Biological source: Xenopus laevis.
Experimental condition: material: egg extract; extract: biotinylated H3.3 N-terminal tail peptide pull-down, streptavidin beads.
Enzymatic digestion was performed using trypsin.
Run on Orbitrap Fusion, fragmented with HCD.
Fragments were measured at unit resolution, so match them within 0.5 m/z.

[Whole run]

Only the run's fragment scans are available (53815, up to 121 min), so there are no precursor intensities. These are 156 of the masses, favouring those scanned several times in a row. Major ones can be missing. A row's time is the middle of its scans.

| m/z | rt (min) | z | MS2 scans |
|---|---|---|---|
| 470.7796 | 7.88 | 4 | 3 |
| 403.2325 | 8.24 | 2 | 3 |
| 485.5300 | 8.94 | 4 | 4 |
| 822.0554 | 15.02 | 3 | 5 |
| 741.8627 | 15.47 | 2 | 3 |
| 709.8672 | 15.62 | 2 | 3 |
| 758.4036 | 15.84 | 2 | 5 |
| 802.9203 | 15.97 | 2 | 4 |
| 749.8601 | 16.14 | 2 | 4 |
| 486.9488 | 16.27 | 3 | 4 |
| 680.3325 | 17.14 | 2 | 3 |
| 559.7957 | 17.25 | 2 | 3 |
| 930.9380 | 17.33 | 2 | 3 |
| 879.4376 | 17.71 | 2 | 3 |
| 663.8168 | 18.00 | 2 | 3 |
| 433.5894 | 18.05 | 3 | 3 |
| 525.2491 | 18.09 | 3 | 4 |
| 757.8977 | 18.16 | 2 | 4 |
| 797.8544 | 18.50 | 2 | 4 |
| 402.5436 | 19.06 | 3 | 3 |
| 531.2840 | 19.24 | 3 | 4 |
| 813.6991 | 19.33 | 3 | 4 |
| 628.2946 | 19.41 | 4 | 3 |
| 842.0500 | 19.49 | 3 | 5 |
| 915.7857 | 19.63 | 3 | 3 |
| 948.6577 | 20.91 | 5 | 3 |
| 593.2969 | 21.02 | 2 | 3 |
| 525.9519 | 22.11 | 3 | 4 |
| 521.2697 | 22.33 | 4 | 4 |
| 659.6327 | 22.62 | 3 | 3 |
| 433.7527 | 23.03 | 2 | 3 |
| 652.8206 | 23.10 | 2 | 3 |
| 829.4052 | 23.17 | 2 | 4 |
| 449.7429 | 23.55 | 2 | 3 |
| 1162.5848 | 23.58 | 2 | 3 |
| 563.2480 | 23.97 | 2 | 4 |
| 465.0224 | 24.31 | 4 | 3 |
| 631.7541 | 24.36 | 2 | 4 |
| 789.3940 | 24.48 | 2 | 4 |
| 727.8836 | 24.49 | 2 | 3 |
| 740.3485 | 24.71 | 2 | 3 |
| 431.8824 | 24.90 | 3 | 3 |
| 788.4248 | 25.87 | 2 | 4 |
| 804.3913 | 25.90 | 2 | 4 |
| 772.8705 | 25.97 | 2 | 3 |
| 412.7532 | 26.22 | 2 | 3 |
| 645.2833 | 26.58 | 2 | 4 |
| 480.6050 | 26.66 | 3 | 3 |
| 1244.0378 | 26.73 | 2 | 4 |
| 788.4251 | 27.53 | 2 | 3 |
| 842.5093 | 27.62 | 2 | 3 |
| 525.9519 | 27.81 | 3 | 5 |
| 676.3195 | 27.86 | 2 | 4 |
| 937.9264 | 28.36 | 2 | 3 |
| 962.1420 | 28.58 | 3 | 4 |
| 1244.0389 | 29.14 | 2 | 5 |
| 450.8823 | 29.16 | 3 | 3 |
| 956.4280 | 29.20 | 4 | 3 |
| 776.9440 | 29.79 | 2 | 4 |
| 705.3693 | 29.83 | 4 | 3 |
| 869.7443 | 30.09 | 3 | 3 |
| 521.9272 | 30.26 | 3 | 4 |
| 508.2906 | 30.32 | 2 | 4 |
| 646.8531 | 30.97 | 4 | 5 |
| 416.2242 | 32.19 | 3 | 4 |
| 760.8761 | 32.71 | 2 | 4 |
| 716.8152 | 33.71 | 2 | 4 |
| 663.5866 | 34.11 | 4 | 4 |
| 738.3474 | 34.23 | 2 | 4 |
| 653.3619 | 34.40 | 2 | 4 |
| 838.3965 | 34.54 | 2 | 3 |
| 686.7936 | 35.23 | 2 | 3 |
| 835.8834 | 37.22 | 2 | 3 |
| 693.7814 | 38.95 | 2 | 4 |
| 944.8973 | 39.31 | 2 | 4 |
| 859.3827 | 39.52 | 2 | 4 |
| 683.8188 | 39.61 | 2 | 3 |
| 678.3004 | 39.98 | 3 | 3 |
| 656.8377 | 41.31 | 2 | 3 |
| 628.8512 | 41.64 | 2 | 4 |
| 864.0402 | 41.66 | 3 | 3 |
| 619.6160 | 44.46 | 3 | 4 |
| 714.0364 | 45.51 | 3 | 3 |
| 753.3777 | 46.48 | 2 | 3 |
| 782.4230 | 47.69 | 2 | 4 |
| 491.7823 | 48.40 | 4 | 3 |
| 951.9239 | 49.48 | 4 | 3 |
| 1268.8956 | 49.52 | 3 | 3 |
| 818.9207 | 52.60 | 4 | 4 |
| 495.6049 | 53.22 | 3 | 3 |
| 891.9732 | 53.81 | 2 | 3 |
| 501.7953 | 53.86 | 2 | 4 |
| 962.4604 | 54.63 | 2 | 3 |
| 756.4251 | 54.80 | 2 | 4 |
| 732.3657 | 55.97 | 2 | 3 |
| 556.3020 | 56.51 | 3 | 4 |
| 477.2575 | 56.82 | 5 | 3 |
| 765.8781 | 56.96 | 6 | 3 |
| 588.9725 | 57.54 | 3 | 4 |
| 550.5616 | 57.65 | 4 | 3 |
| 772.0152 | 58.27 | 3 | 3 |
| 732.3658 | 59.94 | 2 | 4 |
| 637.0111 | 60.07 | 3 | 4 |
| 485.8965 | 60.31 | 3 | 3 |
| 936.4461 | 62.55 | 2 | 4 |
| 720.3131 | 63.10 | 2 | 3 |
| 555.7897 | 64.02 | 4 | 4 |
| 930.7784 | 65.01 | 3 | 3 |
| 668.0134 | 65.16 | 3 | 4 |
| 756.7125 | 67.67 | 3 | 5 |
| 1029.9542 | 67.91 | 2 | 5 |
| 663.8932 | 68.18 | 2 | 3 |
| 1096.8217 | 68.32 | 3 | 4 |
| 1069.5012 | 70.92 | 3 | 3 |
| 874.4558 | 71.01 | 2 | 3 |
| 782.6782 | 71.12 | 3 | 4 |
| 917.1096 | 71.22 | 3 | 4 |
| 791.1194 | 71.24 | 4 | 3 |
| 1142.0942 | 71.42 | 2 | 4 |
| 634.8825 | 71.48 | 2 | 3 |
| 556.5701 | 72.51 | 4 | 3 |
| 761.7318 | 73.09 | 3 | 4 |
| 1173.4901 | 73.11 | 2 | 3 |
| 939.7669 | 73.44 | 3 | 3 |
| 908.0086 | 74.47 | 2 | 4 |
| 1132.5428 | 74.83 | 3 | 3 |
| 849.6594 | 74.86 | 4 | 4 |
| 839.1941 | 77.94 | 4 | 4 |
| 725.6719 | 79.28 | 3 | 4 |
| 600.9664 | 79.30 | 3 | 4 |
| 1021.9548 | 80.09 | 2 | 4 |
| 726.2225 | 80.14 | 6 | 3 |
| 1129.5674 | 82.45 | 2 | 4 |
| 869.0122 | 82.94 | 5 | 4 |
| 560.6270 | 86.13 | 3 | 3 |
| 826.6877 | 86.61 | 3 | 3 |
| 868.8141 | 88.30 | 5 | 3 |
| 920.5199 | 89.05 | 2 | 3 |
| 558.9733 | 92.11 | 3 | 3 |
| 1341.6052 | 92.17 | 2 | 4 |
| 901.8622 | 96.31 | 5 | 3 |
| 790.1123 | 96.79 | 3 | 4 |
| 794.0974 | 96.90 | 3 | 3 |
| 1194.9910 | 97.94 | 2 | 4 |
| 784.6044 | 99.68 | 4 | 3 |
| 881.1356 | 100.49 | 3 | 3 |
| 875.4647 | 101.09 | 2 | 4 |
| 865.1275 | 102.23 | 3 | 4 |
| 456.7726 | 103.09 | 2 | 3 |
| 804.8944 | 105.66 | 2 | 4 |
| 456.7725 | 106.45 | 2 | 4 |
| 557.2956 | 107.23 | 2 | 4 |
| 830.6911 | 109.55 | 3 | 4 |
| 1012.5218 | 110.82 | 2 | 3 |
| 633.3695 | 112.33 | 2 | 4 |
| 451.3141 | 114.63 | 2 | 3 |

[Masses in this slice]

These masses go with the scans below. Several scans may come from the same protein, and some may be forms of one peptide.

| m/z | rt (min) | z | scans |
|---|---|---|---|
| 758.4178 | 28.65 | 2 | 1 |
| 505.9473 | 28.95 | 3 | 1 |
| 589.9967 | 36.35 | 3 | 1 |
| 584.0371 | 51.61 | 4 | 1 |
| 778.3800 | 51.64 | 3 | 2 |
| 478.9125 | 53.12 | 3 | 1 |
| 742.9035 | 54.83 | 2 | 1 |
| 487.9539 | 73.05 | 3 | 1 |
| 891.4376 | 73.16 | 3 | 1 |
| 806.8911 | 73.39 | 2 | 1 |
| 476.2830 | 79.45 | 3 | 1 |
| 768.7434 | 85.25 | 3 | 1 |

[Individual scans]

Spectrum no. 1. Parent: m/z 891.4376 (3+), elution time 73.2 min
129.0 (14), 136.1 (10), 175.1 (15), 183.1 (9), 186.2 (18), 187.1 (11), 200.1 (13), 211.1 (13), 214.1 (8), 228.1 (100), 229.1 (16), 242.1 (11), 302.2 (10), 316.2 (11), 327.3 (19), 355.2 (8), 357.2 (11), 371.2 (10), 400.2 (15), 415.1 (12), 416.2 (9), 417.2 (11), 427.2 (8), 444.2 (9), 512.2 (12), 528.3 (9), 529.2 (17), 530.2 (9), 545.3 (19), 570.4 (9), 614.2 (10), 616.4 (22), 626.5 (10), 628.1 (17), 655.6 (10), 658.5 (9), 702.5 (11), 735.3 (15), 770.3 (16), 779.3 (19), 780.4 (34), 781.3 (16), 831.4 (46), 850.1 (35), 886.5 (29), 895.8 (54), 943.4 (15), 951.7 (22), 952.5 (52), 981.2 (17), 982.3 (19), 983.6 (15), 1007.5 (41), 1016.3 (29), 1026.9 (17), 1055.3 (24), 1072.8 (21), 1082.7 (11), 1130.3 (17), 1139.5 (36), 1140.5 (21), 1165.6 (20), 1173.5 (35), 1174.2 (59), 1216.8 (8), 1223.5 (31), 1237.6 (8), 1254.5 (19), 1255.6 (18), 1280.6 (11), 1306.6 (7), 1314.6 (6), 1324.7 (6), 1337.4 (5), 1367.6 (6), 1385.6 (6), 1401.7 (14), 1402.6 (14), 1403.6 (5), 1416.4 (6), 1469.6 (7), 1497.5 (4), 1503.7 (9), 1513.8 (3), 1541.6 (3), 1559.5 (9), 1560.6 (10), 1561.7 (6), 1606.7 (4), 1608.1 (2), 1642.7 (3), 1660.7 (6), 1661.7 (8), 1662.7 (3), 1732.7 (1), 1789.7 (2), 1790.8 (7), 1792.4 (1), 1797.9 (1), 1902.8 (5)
Likeliest peptide: LNVSDLQLETGTFDGTMAYAQNKR (0.99)
Source protein: Dehydrogenase/reductase (SDR family) member 12 (XELAEV_18013669mg, A0A974DQB8)
What each peak is:
- 228.1: b2
- 895.8: y16++
- 831.4: y15++
- 1139.5: y10
- 1173.5: y21++
- 780.4: y14++
- 1223.5: y22++
- 1016.3: y18++
- 886.5: y16-H2O++
- 616.4: y5
- 1072.8: y19++
- 1140.5: y10 13C
- 779.3: y6
- 545.3: y4
- 1254.5: y11
- 327.3: b3
- 1255.6: y11 13C
- 1130.3: y20++
- 529.2: b5
- 770.3: b7
- 175.1: y1
- 400.2: y3-NH3
- 943.4: y17-NH3++ or y17-H2O++
- 1402.6: y12 13C
- 1401.7: y12
- 211.1: b2-NH3
- 200.1: a2
- 512.2: b5-NH3
- 417.2: y3
- 136.1: Y immonium
- 528.3: y4-NH3
- 570.4: y10++
- 1237.6: y11-NH3
- 1660.7: y15
- 1902.8: y17
- 1642.7: y15-H2O
- 1789.7: y16

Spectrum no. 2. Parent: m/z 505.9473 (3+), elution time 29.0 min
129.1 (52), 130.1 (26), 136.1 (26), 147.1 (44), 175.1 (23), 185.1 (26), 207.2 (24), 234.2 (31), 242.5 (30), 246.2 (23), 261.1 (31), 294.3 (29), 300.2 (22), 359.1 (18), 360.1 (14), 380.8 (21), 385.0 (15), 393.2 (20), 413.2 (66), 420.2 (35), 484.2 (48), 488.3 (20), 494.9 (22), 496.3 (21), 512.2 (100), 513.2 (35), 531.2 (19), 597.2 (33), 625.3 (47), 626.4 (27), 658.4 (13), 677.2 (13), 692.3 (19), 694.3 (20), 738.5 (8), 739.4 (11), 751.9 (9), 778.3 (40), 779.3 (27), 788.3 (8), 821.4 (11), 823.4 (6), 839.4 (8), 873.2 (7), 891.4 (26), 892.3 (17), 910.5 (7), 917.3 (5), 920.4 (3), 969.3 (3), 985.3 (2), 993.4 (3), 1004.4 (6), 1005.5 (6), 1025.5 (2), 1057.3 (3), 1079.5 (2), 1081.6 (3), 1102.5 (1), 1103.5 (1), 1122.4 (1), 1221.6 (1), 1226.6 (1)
Likeliest peptide: RQQVILTEQWSK (0.99)
Source protein: Dehydrogenase/reductase (SDR family) member 12 (XELAEV_18013669mg, A0A974DQB8)
What each peak is:
- 512.2: b4
- 413.2: b3
- 129.1: a1 or y1-H2O
- 625.3: b5
- 147.1: y1
- 778.3: y6
- 513.2: b4 13C
- 420.2: y3
- 234.2: y2
- 891.4: y7
- 207.2: b3++
- 380.8: y6-H2O++
- 531.2: y4-NH3
- 892.3: y7 13C
- 839.4: b7
- 738.5: b6
- 1004.4: y8
- 1079.5: b9-NH3
- 1103.5: y9

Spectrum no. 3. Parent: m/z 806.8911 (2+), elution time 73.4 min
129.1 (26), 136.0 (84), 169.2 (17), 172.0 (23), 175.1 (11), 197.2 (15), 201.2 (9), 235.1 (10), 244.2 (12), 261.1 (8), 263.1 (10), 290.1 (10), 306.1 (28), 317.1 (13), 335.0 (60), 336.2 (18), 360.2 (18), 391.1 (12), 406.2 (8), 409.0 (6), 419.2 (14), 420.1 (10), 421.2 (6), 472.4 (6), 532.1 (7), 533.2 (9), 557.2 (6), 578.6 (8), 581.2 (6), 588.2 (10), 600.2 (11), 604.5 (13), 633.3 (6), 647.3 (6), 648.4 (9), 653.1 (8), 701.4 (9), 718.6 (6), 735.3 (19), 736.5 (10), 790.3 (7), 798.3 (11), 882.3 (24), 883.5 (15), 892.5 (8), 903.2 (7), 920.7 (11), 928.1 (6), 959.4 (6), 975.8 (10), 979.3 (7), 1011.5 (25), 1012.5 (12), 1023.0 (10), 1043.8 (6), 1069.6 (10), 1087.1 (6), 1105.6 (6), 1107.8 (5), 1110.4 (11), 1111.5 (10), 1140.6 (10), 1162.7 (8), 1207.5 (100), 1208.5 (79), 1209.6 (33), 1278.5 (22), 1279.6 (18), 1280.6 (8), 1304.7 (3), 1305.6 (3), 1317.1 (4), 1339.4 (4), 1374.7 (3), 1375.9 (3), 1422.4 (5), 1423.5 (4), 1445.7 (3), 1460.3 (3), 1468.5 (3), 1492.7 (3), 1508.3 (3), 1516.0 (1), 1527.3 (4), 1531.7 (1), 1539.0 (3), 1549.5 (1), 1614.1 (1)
Likeliest peptide: NGYAPVEFFVEGQR (0.99)
Source protein: Dihydroxyacetone phosphate acyltransferase (gnpat.S, A0A8J0VC43)
What each peak is:
- 1207.5: y10
- 136.0: Y immonium
- 1208.5: y10 13C
- 335.0: b3
- 1011.5: y8
- 882.3: y7
- 172.0: b2
- 1278.5: y11
- 735.3: y6
- 360.2: y3
- 1279.6: y11 13C
- 317.1: b3-H2O
- 604.5: y10++
- 1012.5: y8 13C
- 1110.4: y9
- 175.1: y1
- 736.5: y6 13C
- 588.2: y5
- 1111.5: y9 13C
- 406.2: b4

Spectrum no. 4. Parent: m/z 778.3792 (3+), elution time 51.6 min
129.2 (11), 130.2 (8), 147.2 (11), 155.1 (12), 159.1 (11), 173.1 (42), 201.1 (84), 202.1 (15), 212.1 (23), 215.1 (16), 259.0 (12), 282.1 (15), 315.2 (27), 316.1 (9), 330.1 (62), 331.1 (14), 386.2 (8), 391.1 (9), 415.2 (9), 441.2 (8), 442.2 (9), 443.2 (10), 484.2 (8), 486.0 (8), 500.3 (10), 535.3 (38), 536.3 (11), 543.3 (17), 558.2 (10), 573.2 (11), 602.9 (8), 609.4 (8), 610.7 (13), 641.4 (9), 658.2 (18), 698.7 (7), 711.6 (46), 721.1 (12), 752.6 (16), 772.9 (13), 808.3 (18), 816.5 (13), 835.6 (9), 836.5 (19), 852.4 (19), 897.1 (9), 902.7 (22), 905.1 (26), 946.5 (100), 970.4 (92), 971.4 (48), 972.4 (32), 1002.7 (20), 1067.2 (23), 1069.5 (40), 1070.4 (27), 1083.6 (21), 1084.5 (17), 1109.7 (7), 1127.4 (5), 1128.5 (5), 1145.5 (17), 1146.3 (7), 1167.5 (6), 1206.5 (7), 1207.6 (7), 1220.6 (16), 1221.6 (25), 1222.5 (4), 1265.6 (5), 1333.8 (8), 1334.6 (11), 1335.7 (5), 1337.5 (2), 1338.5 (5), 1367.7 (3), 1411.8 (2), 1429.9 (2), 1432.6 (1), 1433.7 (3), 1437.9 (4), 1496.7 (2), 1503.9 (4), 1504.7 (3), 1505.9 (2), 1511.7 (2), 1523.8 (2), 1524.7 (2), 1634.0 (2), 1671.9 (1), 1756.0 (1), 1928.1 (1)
Likeliest peptide: SNPNIHFSVMHPGWADTPAVR (0.99)
Source protein: Dehydrogenase/reductase (SDR family) member 12 (XELAEV_18013669mg, A0A974DQB8)
What each peak is:
- 946.5: b17++
- 330.1: y6++
- 711.6: y19+++
- 173.1: y3++
- 1069.5: y10
- 535.3: y10++
- 1070.4: y10 13C
- 658.2: y6
- 543.3: y5
- 282.1: b3-NH3
- 159.1: W immonium
- 442.2: y4
- 641.4: y6-NH3 or y17+++
- 1206.5: y11
- 1127.4: b10
- 1337.5: y12
- 1523.8: y14
- 1524.7: y14 13C

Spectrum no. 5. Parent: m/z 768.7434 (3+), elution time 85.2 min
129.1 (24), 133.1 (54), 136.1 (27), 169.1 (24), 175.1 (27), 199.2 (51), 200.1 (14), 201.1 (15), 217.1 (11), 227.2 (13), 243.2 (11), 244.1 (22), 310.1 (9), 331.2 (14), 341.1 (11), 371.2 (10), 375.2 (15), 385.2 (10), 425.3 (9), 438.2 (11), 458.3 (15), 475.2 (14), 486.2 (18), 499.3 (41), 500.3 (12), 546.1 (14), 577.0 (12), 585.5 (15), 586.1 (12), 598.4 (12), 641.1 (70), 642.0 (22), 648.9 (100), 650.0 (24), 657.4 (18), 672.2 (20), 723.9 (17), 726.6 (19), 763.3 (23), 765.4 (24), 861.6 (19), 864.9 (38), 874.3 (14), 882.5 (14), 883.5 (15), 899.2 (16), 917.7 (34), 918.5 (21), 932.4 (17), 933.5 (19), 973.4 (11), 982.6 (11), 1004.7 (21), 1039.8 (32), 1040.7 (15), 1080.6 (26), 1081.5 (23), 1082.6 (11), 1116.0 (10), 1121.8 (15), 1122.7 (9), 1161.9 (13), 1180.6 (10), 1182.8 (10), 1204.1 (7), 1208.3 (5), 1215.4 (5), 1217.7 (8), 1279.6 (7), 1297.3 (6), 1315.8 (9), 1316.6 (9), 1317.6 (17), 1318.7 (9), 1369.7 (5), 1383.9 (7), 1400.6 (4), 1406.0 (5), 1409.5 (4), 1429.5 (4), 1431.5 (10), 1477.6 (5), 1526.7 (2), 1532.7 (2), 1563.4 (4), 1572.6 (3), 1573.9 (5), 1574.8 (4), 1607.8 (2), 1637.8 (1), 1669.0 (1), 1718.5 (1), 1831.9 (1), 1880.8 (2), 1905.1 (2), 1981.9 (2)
Likeliest peptide: ILNENFGSIHVYFGQPLSLR (0.99)
Source protein: Dihydroxyacetone phosphate acyltransferase (gnpat.S, A0A8J0VC43)
What each peak is:
- 199.2: a2
- 917.7: y8
- 1039.8: y18++
- 136.1: Y immonium
- 175.1: y1
- 1080.6: y9
- 918.5: y8 13C
- 585.5: y5
- 375.2: y3
- 227.2: b2
- 341.1: b3
- 982.6: y17++
- 1316.6: y11
- 1573.9: y14
- 1369.7: b12-H2O

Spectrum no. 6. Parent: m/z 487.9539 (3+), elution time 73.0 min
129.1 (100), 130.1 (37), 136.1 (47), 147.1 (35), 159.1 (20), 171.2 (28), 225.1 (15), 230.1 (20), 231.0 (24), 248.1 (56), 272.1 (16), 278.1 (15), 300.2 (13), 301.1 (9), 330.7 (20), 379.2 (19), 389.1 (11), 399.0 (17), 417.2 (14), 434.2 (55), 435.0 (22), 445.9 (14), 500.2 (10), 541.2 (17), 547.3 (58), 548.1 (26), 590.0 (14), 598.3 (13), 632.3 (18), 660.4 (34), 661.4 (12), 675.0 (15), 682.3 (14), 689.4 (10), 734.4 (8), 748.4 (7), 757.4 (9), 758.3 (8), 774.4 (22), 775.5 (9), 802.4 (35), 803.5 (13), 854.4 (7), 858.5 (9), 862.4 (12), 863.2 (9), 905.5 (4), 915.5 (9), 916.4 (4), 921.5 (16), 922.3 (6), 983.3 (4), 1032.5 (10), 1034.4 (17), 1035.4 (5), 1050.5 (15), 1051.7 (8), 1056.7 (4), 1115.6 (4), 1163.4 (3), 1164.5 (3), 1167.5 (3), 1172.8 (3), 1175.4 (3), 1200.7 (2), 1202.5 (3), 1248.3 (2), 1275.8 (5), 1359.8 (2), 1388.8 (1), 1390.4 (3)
Likeliest peptide: LGLKEFNILWTK (0.99)
Source protein: Calpain-2 catalytic subunit (capn2.L, Q6P415)
What each peak is:
- 129.1: y1-H2O
- 547.3: y4
- 248.1: y2
- 434.2: y3
- 802.4: b7
- 147.1: y1
- 660.4: y5
- 171.2: b2
- 548.1: y4 13C
- 231.0: y2-NH3
- 774.4: y6
- 230.1: y2-H2O
- 330.7: y5++
- 159.1: W immonium
- 379.2: y6-NH3++ or y6-H2O++
- 541.2: b5
- 921.5: y7
- 1050.5: y8
- 675.0: y11++
- 590.0: y9++
- 417.2: y3-NH3
- 803.5: b7 13C
- 661.4: y5 13C
- 1032.5: y8-H2O
- 775.5: y6 13C
- 757.4: y6-NH3
- 915.5: b8
- 1051.7: y8 13C
- 916.4: b8 13C

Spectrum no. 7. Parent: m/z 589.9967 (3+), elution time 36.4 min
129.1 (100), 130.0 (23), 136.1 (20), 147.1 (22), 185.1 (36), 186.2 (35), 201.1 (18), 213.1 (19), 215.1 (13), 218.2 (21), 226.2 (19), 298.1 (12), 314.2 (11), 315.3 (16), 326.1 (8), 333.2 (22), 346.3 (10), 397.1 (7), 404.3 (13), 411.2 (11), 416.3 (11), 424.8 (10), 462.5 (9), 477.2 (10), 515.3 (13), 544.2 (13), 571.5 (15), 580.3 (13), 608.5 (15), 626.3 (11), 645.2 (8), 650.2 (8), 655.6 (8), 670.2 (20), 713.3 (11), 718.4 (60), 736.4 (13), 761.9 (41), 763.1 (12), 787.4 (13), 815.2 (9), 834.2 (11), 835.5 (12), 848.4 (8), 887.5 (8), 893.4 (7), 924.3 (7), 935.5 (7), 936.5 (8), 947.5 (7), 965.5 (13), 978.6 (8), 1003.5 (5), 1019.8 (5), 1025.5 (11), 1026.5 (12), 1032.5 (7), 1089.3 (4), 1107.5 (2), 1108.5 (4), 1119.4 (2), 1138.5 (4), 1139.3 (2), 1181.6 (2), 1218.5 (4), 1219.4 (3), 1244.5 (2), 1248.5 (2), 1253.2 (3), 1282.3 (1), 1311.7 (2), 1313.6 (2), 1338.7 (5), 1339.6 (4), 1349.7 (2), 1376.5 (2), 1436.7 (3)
Likeliest peptide: GKFPSLLTHNENLVAK (0.99)
Source protein: Large ribosomal subunit protein uL1 (rpl10a, Q7ZYS8)
What each peak is:
- 129.1: y1-H2O
- 718.4: y13++
- 147.1: y1
- 333.2: b3
- 218.2: y2
- 670.2: y12++ or b12++
- 201.1: y2-NH3
- 544.2: y5
- 787.4: y7
- 1025.5: y9
- 626.3: y11++

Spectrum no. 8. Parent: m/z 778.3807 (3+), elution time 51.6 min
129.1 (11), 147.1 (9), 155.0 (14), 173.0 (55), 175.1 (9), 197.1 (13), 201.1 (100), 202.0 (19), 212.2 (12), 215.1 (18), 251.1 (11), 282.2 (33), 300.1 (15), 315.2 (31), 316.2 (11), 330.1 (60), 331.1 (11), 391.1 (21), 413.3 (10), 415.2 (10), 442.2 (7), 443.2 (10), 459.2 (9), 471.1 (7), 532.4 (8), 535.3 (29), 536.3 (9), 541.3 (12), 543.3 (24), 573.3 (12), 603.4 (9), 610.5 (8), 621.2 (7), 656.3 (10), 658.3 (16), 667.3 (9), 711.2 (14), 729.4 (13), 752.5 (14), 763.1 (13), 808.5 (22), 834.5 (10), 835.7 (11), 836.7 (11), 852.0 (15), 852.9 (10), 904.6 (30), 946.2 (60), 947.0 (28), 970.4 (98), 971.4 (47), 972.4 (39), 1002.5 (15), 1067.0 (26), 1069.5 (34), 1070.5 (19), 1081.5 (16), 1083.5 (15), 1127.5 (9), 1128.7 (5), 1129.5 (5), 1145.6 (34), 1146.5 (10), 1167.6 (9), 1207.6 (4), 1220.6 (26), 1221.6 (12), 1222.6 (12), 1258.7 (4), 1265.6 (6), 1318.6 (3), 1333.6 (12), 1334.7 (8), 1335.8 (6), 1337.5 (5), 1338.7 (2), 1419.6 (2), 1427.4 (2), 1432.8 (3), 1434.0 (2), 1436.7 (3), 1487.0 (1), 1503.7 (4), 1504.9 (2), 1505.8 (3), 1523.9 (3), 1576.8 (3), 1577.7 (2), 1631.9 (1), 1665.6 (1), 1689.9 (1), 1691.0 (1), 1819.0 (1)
The same precursor as scan 4 and at about the same time. Recurring here: scan 4's y4, y5, y6, y6++, y10, y10++, y12 and y14.
Likeliest peptide: SNPNIHFSVMHPGWADTPAVR (0.99)
Source protein: Dehydrogenase/reductase (SDR family) member 12 (XELAEV_18013669mg, A0A974DQB8)
What each peak is:
- 330.1: y6++
- 946.2: b17++
- 173.0: y3++
- 972.4: y9
- 1069.5: y10
- 904.6: y16++
- 535.3: y10++
- 1067.0: y19++
- 543.3: y5
- 1070.5: y10 13C
- 658.3: y6
- 729.4: y7
- 835.7: y15++
- 413.3: b4
- 1127.5: b10
- 175.1: y1
- 442.2: y4
- 1337.5: y12
- 1436.7: y13
- 1505.8: y14-H2O
- 1523.9: y14
- 1338.7: y12 13C

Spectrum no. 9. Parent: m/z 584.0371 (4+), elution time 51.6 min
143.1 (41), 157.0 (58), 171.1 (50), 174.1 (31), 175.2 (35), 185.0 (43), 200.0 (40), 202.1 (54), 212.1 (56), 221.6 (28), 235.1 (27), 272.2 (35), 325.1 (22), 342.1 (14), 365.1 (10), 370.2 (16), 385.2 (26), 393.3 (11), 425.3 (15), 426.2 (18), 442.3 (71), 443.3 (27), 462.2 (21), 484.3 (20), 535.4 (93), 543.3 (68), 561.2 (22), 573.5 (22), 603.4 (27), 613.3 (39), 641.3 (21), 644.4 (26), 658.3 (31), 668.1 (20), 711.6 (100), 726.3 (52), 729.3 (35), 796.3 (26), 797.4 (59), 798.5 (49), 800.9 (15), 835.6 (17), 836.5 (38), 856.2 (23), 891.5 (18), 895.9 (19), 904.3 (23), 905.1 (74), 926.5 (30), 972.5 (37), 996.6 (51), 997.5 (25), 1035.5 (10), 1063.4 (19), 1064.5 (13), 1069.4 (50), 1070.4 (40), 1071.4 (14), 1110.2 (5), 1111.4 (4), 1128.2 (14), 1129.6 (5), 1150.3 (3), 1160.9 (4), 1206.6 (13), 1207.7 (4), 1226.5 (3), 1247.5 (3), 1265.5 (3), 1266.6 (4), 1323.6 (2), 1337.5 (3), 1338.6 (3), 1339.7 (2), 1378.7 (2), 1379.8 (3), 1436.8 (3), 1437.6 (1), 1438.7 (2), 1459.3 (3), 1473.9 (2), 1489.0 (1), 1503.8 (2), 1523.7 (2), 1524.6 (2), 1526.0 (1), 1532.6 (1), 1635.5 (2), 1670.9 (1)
The same neutral mass as scan 8, in a different charge state and at about the same time. Shared peaks include that scan's y6, y7, y9, y10, y10++, y13, y14 and y16++.
Likeliest peptide: SNPNIHFSVMHPGWADTPAVR (0.99)
Source protein: Dehydrogenase/reductase (SDR family) member 12 (XELAEV_18013669mg, A0A974DQB8)
What each peak is:
- 711.6: y19+++
- 535.4: y10++
- 442.3: y4
- 543.3: y5
- 157.0: y1-H2O
- 202.1: b2
- 996.6: b9
- 1069.4: y10
- 185.0: b2-NH3
- 1070.4: y10 13C
- 972.5: y9
- 175.2: y1
- 729.3: y7
- 272.2: y5++
- 174.1: a2
- 658.3: y6
- 221.6: y4++
- 443.3: y4 13C
- 603.4: y16+++
- 385.2: a4
- 997.5: b9 13C
- 904.3: y16++
- 641.3: y6-NH3 or y17+++
- 425.3: y4-NH3
- 1206.6: y11
- 1207.7: y11 13C
- 1247.5: b11-NH3
- 1436.8: y13
- 1523.7: y14
- 1524.6: y14 13C
- 1670.9: y15

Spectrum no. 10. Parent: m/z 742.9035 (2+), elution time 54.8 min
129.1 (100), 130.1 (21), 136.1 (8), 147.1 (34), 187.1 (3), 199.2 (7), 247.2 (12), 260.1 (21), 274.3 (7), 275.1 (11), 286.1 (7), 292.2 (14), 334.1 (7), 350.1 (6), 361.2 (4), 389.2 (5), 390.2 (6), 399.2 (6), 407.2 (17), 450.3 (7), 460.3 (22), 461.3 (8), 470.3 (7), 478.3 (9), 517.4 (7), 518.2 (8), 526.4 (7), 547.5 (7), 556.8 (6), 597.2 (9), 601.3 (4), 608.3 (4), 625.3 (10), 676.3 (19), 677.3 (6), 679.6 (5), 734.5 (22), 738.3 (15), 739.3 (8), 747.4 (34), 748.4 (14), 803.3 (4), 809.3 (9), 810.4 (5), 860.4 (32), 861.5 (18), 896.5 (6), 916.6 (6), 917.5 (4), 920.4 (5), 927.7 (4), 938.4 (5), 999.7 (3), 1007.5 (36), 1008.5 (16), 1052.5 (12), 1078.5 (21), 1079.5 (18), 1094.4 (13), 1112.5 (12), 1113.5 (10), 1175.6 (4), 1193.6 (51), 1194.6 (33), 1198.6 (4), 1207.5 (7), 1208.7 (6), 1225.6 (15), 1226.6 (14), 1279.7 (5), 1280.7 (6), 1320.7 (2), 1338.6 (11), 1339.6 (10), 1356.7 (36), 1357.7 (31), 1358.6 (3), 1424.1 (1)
Likeliest peptide: KYDAFLASESLIK (0.99)
Source protein: Large ribosomal subunit protein uL1 (rpl10a, Q7ZYS8)
What each peak is:
- 129.1: y1-H2O
- 1193.6: y11
- 1007.5: y9
- 1356.7: y12
- 147.1: y1
- 747.4: y7
- 1194.6: y11 13C
- 860.4: y8
- 1357.7: y12 13C
- 460.3: y4
- 260.1: y2
- 1078.5: y10
- 676.3: y6
- 1079.5: y10 13C
- 861.5: y8 13C
- 407.2: b3
- 1008.5: y9 13C
- 738.3: b6
- 1225.6: b11
- 292.2: b2
- 748.4: y7 13C
- 1226.6: b11 13C
- 1094.4: b10-H2O
- 1112.5: b10
- 1338.6: b12
- 275.1: b2-NH3
- 625.3: b5
- 1113.5: b10 13C
- 1339.6: b12 13C
- 809.3: b7
- 478.3: b4
- 597.2: a5 or y11++
- 461.3: y4 13C
- 136.1: Y immonium
- 739.3: b6 13C
- 450.3: a4
- 1207.5: b11-H2O
- 556.8: b10++
- 677.3: y6 13C
- 896.5: b8
- 390.2: b3-NH3
- 389.2: b3-H2O
- 810.4: b7 13C
- 608.3: b5-NH3
- 1175.6: y11-H2O
- 1320.7: b12-H2O

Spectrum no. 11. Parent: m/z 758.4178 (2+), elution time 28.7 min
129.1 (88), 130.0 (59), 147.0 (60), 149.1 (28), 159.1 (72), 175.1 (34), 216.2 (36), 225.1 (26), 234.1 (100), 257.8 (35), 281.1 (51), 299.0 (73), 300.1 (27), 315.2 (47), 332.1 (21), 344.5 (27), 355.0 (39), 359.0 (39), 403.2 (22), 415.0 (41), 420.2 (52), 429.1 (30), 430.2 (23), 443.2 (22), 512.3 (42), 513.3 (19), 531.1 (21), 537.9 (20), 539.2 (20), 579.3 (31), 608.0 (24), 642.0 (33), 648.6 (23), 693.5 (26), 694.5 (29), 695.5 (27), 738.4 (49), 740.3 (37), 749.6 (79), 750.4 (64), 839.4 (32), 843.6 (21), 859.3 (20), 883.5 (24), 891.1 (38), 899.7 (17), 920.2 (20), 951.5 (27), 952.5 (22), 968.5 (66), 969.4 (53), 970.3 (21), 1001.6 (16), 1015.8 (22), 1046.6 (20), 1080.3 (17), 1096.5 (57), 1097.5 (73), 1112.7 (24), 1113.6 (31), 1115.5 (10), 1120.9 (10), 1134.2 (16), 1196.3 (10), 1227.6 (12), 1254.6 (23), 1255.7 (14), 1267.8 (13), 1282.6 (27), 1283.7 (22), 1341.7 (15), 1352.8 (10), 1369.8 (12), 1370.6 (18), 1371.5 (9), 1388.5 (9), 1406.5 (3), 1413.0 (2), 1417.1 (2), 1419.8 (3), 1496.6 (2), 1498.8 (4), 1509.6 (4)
The same neutral mass as scan 2, at another charge and at about the same time. Shared peaks include scan 2's b4, b6, b7, y1, y2 and y3.
Likeliest peptide: RQQVILTEQWSK (0.99)
Source protein: Dehydrogenase/reductase (SDR family) member 12 (XELAEV_18013669mg, A0A974DQB8)
What each peak is:
- 234.1: y2
- 129.1: a1
- 749.6: p-H2O++
- 159.1: W immonium
- 968.5: b8
- 147.0: y1
- 1096.5: b9
- 420.2: y3
- 738.4: b6
- 512.3: b4
- 642.0: b10++
- 839.4: b7
- 1282.6: b10
- 951.5: b8-NH3
- 1254.6: a10
- 1283.7: b10 13C
- 403.2: y3-NH3
- 531.1: y4-NH3
- 513.3: b4 13C
- 1341.7: y11-H2O or a11
- 1369.8: b11

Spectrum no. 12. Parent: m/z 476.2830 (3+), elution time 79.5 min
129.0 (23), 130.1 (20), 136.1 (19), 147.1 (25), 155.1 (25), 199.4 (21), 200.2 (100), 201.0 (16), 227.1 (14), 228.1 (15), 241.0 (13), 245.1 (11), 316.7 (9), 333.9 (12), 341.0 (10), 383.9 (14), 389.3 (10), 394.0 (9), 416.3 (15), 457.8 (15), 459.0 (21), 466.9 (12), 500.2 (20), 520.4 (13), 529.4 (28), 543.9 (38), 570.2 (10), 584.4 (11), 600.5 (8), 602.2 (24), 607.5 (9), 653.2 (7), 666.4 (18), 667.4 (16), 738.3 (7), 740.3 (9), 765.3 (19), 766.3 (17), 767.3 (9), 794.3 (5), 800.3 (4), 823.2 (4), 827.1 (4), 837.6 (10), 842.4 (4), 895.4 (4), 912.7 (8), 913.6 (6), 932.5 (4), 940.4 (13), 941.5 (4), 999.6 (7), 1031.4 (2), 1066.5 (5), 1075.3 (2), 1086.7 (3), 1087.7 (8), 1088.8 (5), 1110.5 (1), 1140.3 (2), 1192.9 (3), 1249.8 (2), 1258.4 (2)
Likeliest peptide: NILSSFVHLGVLK (0.90)
Source protein: Dihydroxyacetone phosphate acyltransferase (gnpat.S, A0A8J0VC43)
What each peak is:
- 200.2: a2
- 543.9: y10++
- 529.4: y5
- 147.1: y1
- 129.0: y1-H2O
- 500.2: y9++
- 666.4: y6
- 228.1: b2
- 416.3: y4
- 333.9: y6++
- 584.4: b11++
- 600.5: y11++
- 999.6: y9
- 1086.7: y10

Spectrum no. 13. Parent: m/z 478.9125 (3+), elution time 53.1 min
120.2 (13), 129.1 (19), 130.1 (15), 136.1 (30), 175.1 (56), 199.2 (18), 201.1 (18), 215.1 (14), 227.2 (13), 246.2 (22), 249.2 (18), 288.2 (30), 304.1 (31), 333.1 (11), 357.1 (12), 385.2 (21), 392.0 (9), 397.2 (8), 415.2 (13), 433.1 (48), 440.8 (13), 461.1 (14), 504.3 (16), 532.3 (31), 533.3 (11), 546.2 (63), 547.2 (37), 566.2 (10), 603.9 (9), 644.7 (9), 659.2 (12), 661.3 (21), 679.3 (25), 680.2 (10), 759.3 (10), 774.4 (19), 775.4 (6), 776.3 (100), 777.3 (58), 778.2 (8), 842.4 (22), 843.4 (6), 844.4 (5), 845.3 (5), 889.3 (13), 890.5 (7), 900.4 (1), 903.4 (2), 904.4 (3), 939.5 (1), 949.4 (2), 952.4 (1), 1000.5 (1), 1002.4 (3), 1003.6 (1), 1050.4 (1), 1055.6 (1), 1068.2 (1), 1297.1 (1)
Likeliest peptide: REVFEDILEER (0.99)
Source protein: Dihydroxyacetone phosphate acyltransferase (gnpat.S, A0A8J0VC43)
What each peak is:
- 776.3: b6
- 546.2: y4
- 777.3: b6 13C
- 175.1: y1
- 433.1: y3
- 304.1: y2
- 532.3: b4
- 385.2: b3
- 661.3: b5
- 129.1: a1
- 774.4: y6
- 504.3: a4
- 120.2: F immonium
- 415.2: y3-H2O
- 889.3: b7
- 357.1: a3
- 659.2: y5
- 533.3: b4 13C
- 759.3: b6-NH3
- 566.2: b9++ or y9-H2O++
- 890.5: b7 13C
- 775.4: y6 13C
- 1002.4: b8
- 903.4: y7

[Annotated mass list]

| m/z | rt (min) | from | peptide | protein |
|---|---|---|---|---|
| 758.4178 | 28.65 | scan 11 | RQQVILTEQWSK | Dehydrogenase/reductase (SDR family) member 12 (A0A974DQB8) |
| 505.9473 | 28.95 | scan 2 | RQQVILTEQWSK | Dehydrogenase/reductase (SDR family) member 12 (A0A974DQB8) |
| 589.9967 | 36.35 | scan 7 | GKFPSLLTHNENLVAK | rpl10a |
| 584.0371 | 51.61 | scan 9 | SNPNIHFSVMHPGWADTPAVR | Dehydrogenase/reductase (SDR family) member 12 (A0A974DQB8) |
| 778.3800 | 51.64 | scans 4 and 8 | SNPNIHFSVMHPGWADTPAVR | Dehydrogenase/reductase (SDR family) member 12 (A0A974DQB8) |
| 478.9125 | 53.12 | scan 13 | REVFEDILEER | gnpat.S |
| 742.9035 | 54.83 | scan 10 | KYDAFLASESLIK | rpl10a |
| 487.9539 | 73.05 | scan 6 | LGLKEFNILWTK | capn2.L |
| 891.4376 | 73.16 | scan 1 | LNVSDLQLETGTFDGTMAYAQNKR | Dehydrogenase/reductase (SDR family) member 12 (A0A974DQB8) |
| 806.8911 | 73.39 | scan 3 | NGYAPVEFFVEGQR | gnpat.S |
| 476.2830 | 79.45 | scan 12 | NILSSFVHLGVLK | gnpat.S |
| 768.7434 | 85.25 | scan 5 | ILNENFGSIHVYFGQPLSLR | gnpat.S |

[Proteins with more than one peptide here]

- Scans 1, 2, 4, 8, 9 and 11: 3 peptides of Dehydrogenase/reductase (SDR family) member 12 (XELAEV_18013669mg, A0A974DQB8). These scans cover residues 183-238 of its 323 residues.
- Scans 3, 5, 12 and 13: 4 peptides of Dihydroxyacetone phosphate acyltransferase (gnpat.S, A0A8J0VC43). These scans cover residues 19-29, 220-233, 303-322 and 618-630 of its 668 residues.
- Scans 7 and 10: 2 peptides of Large ribosomal subunit protein uL1 (rpl10a, Q7ZYS8). These scans cover residues 106-118 and 132-147 of its 217 residues.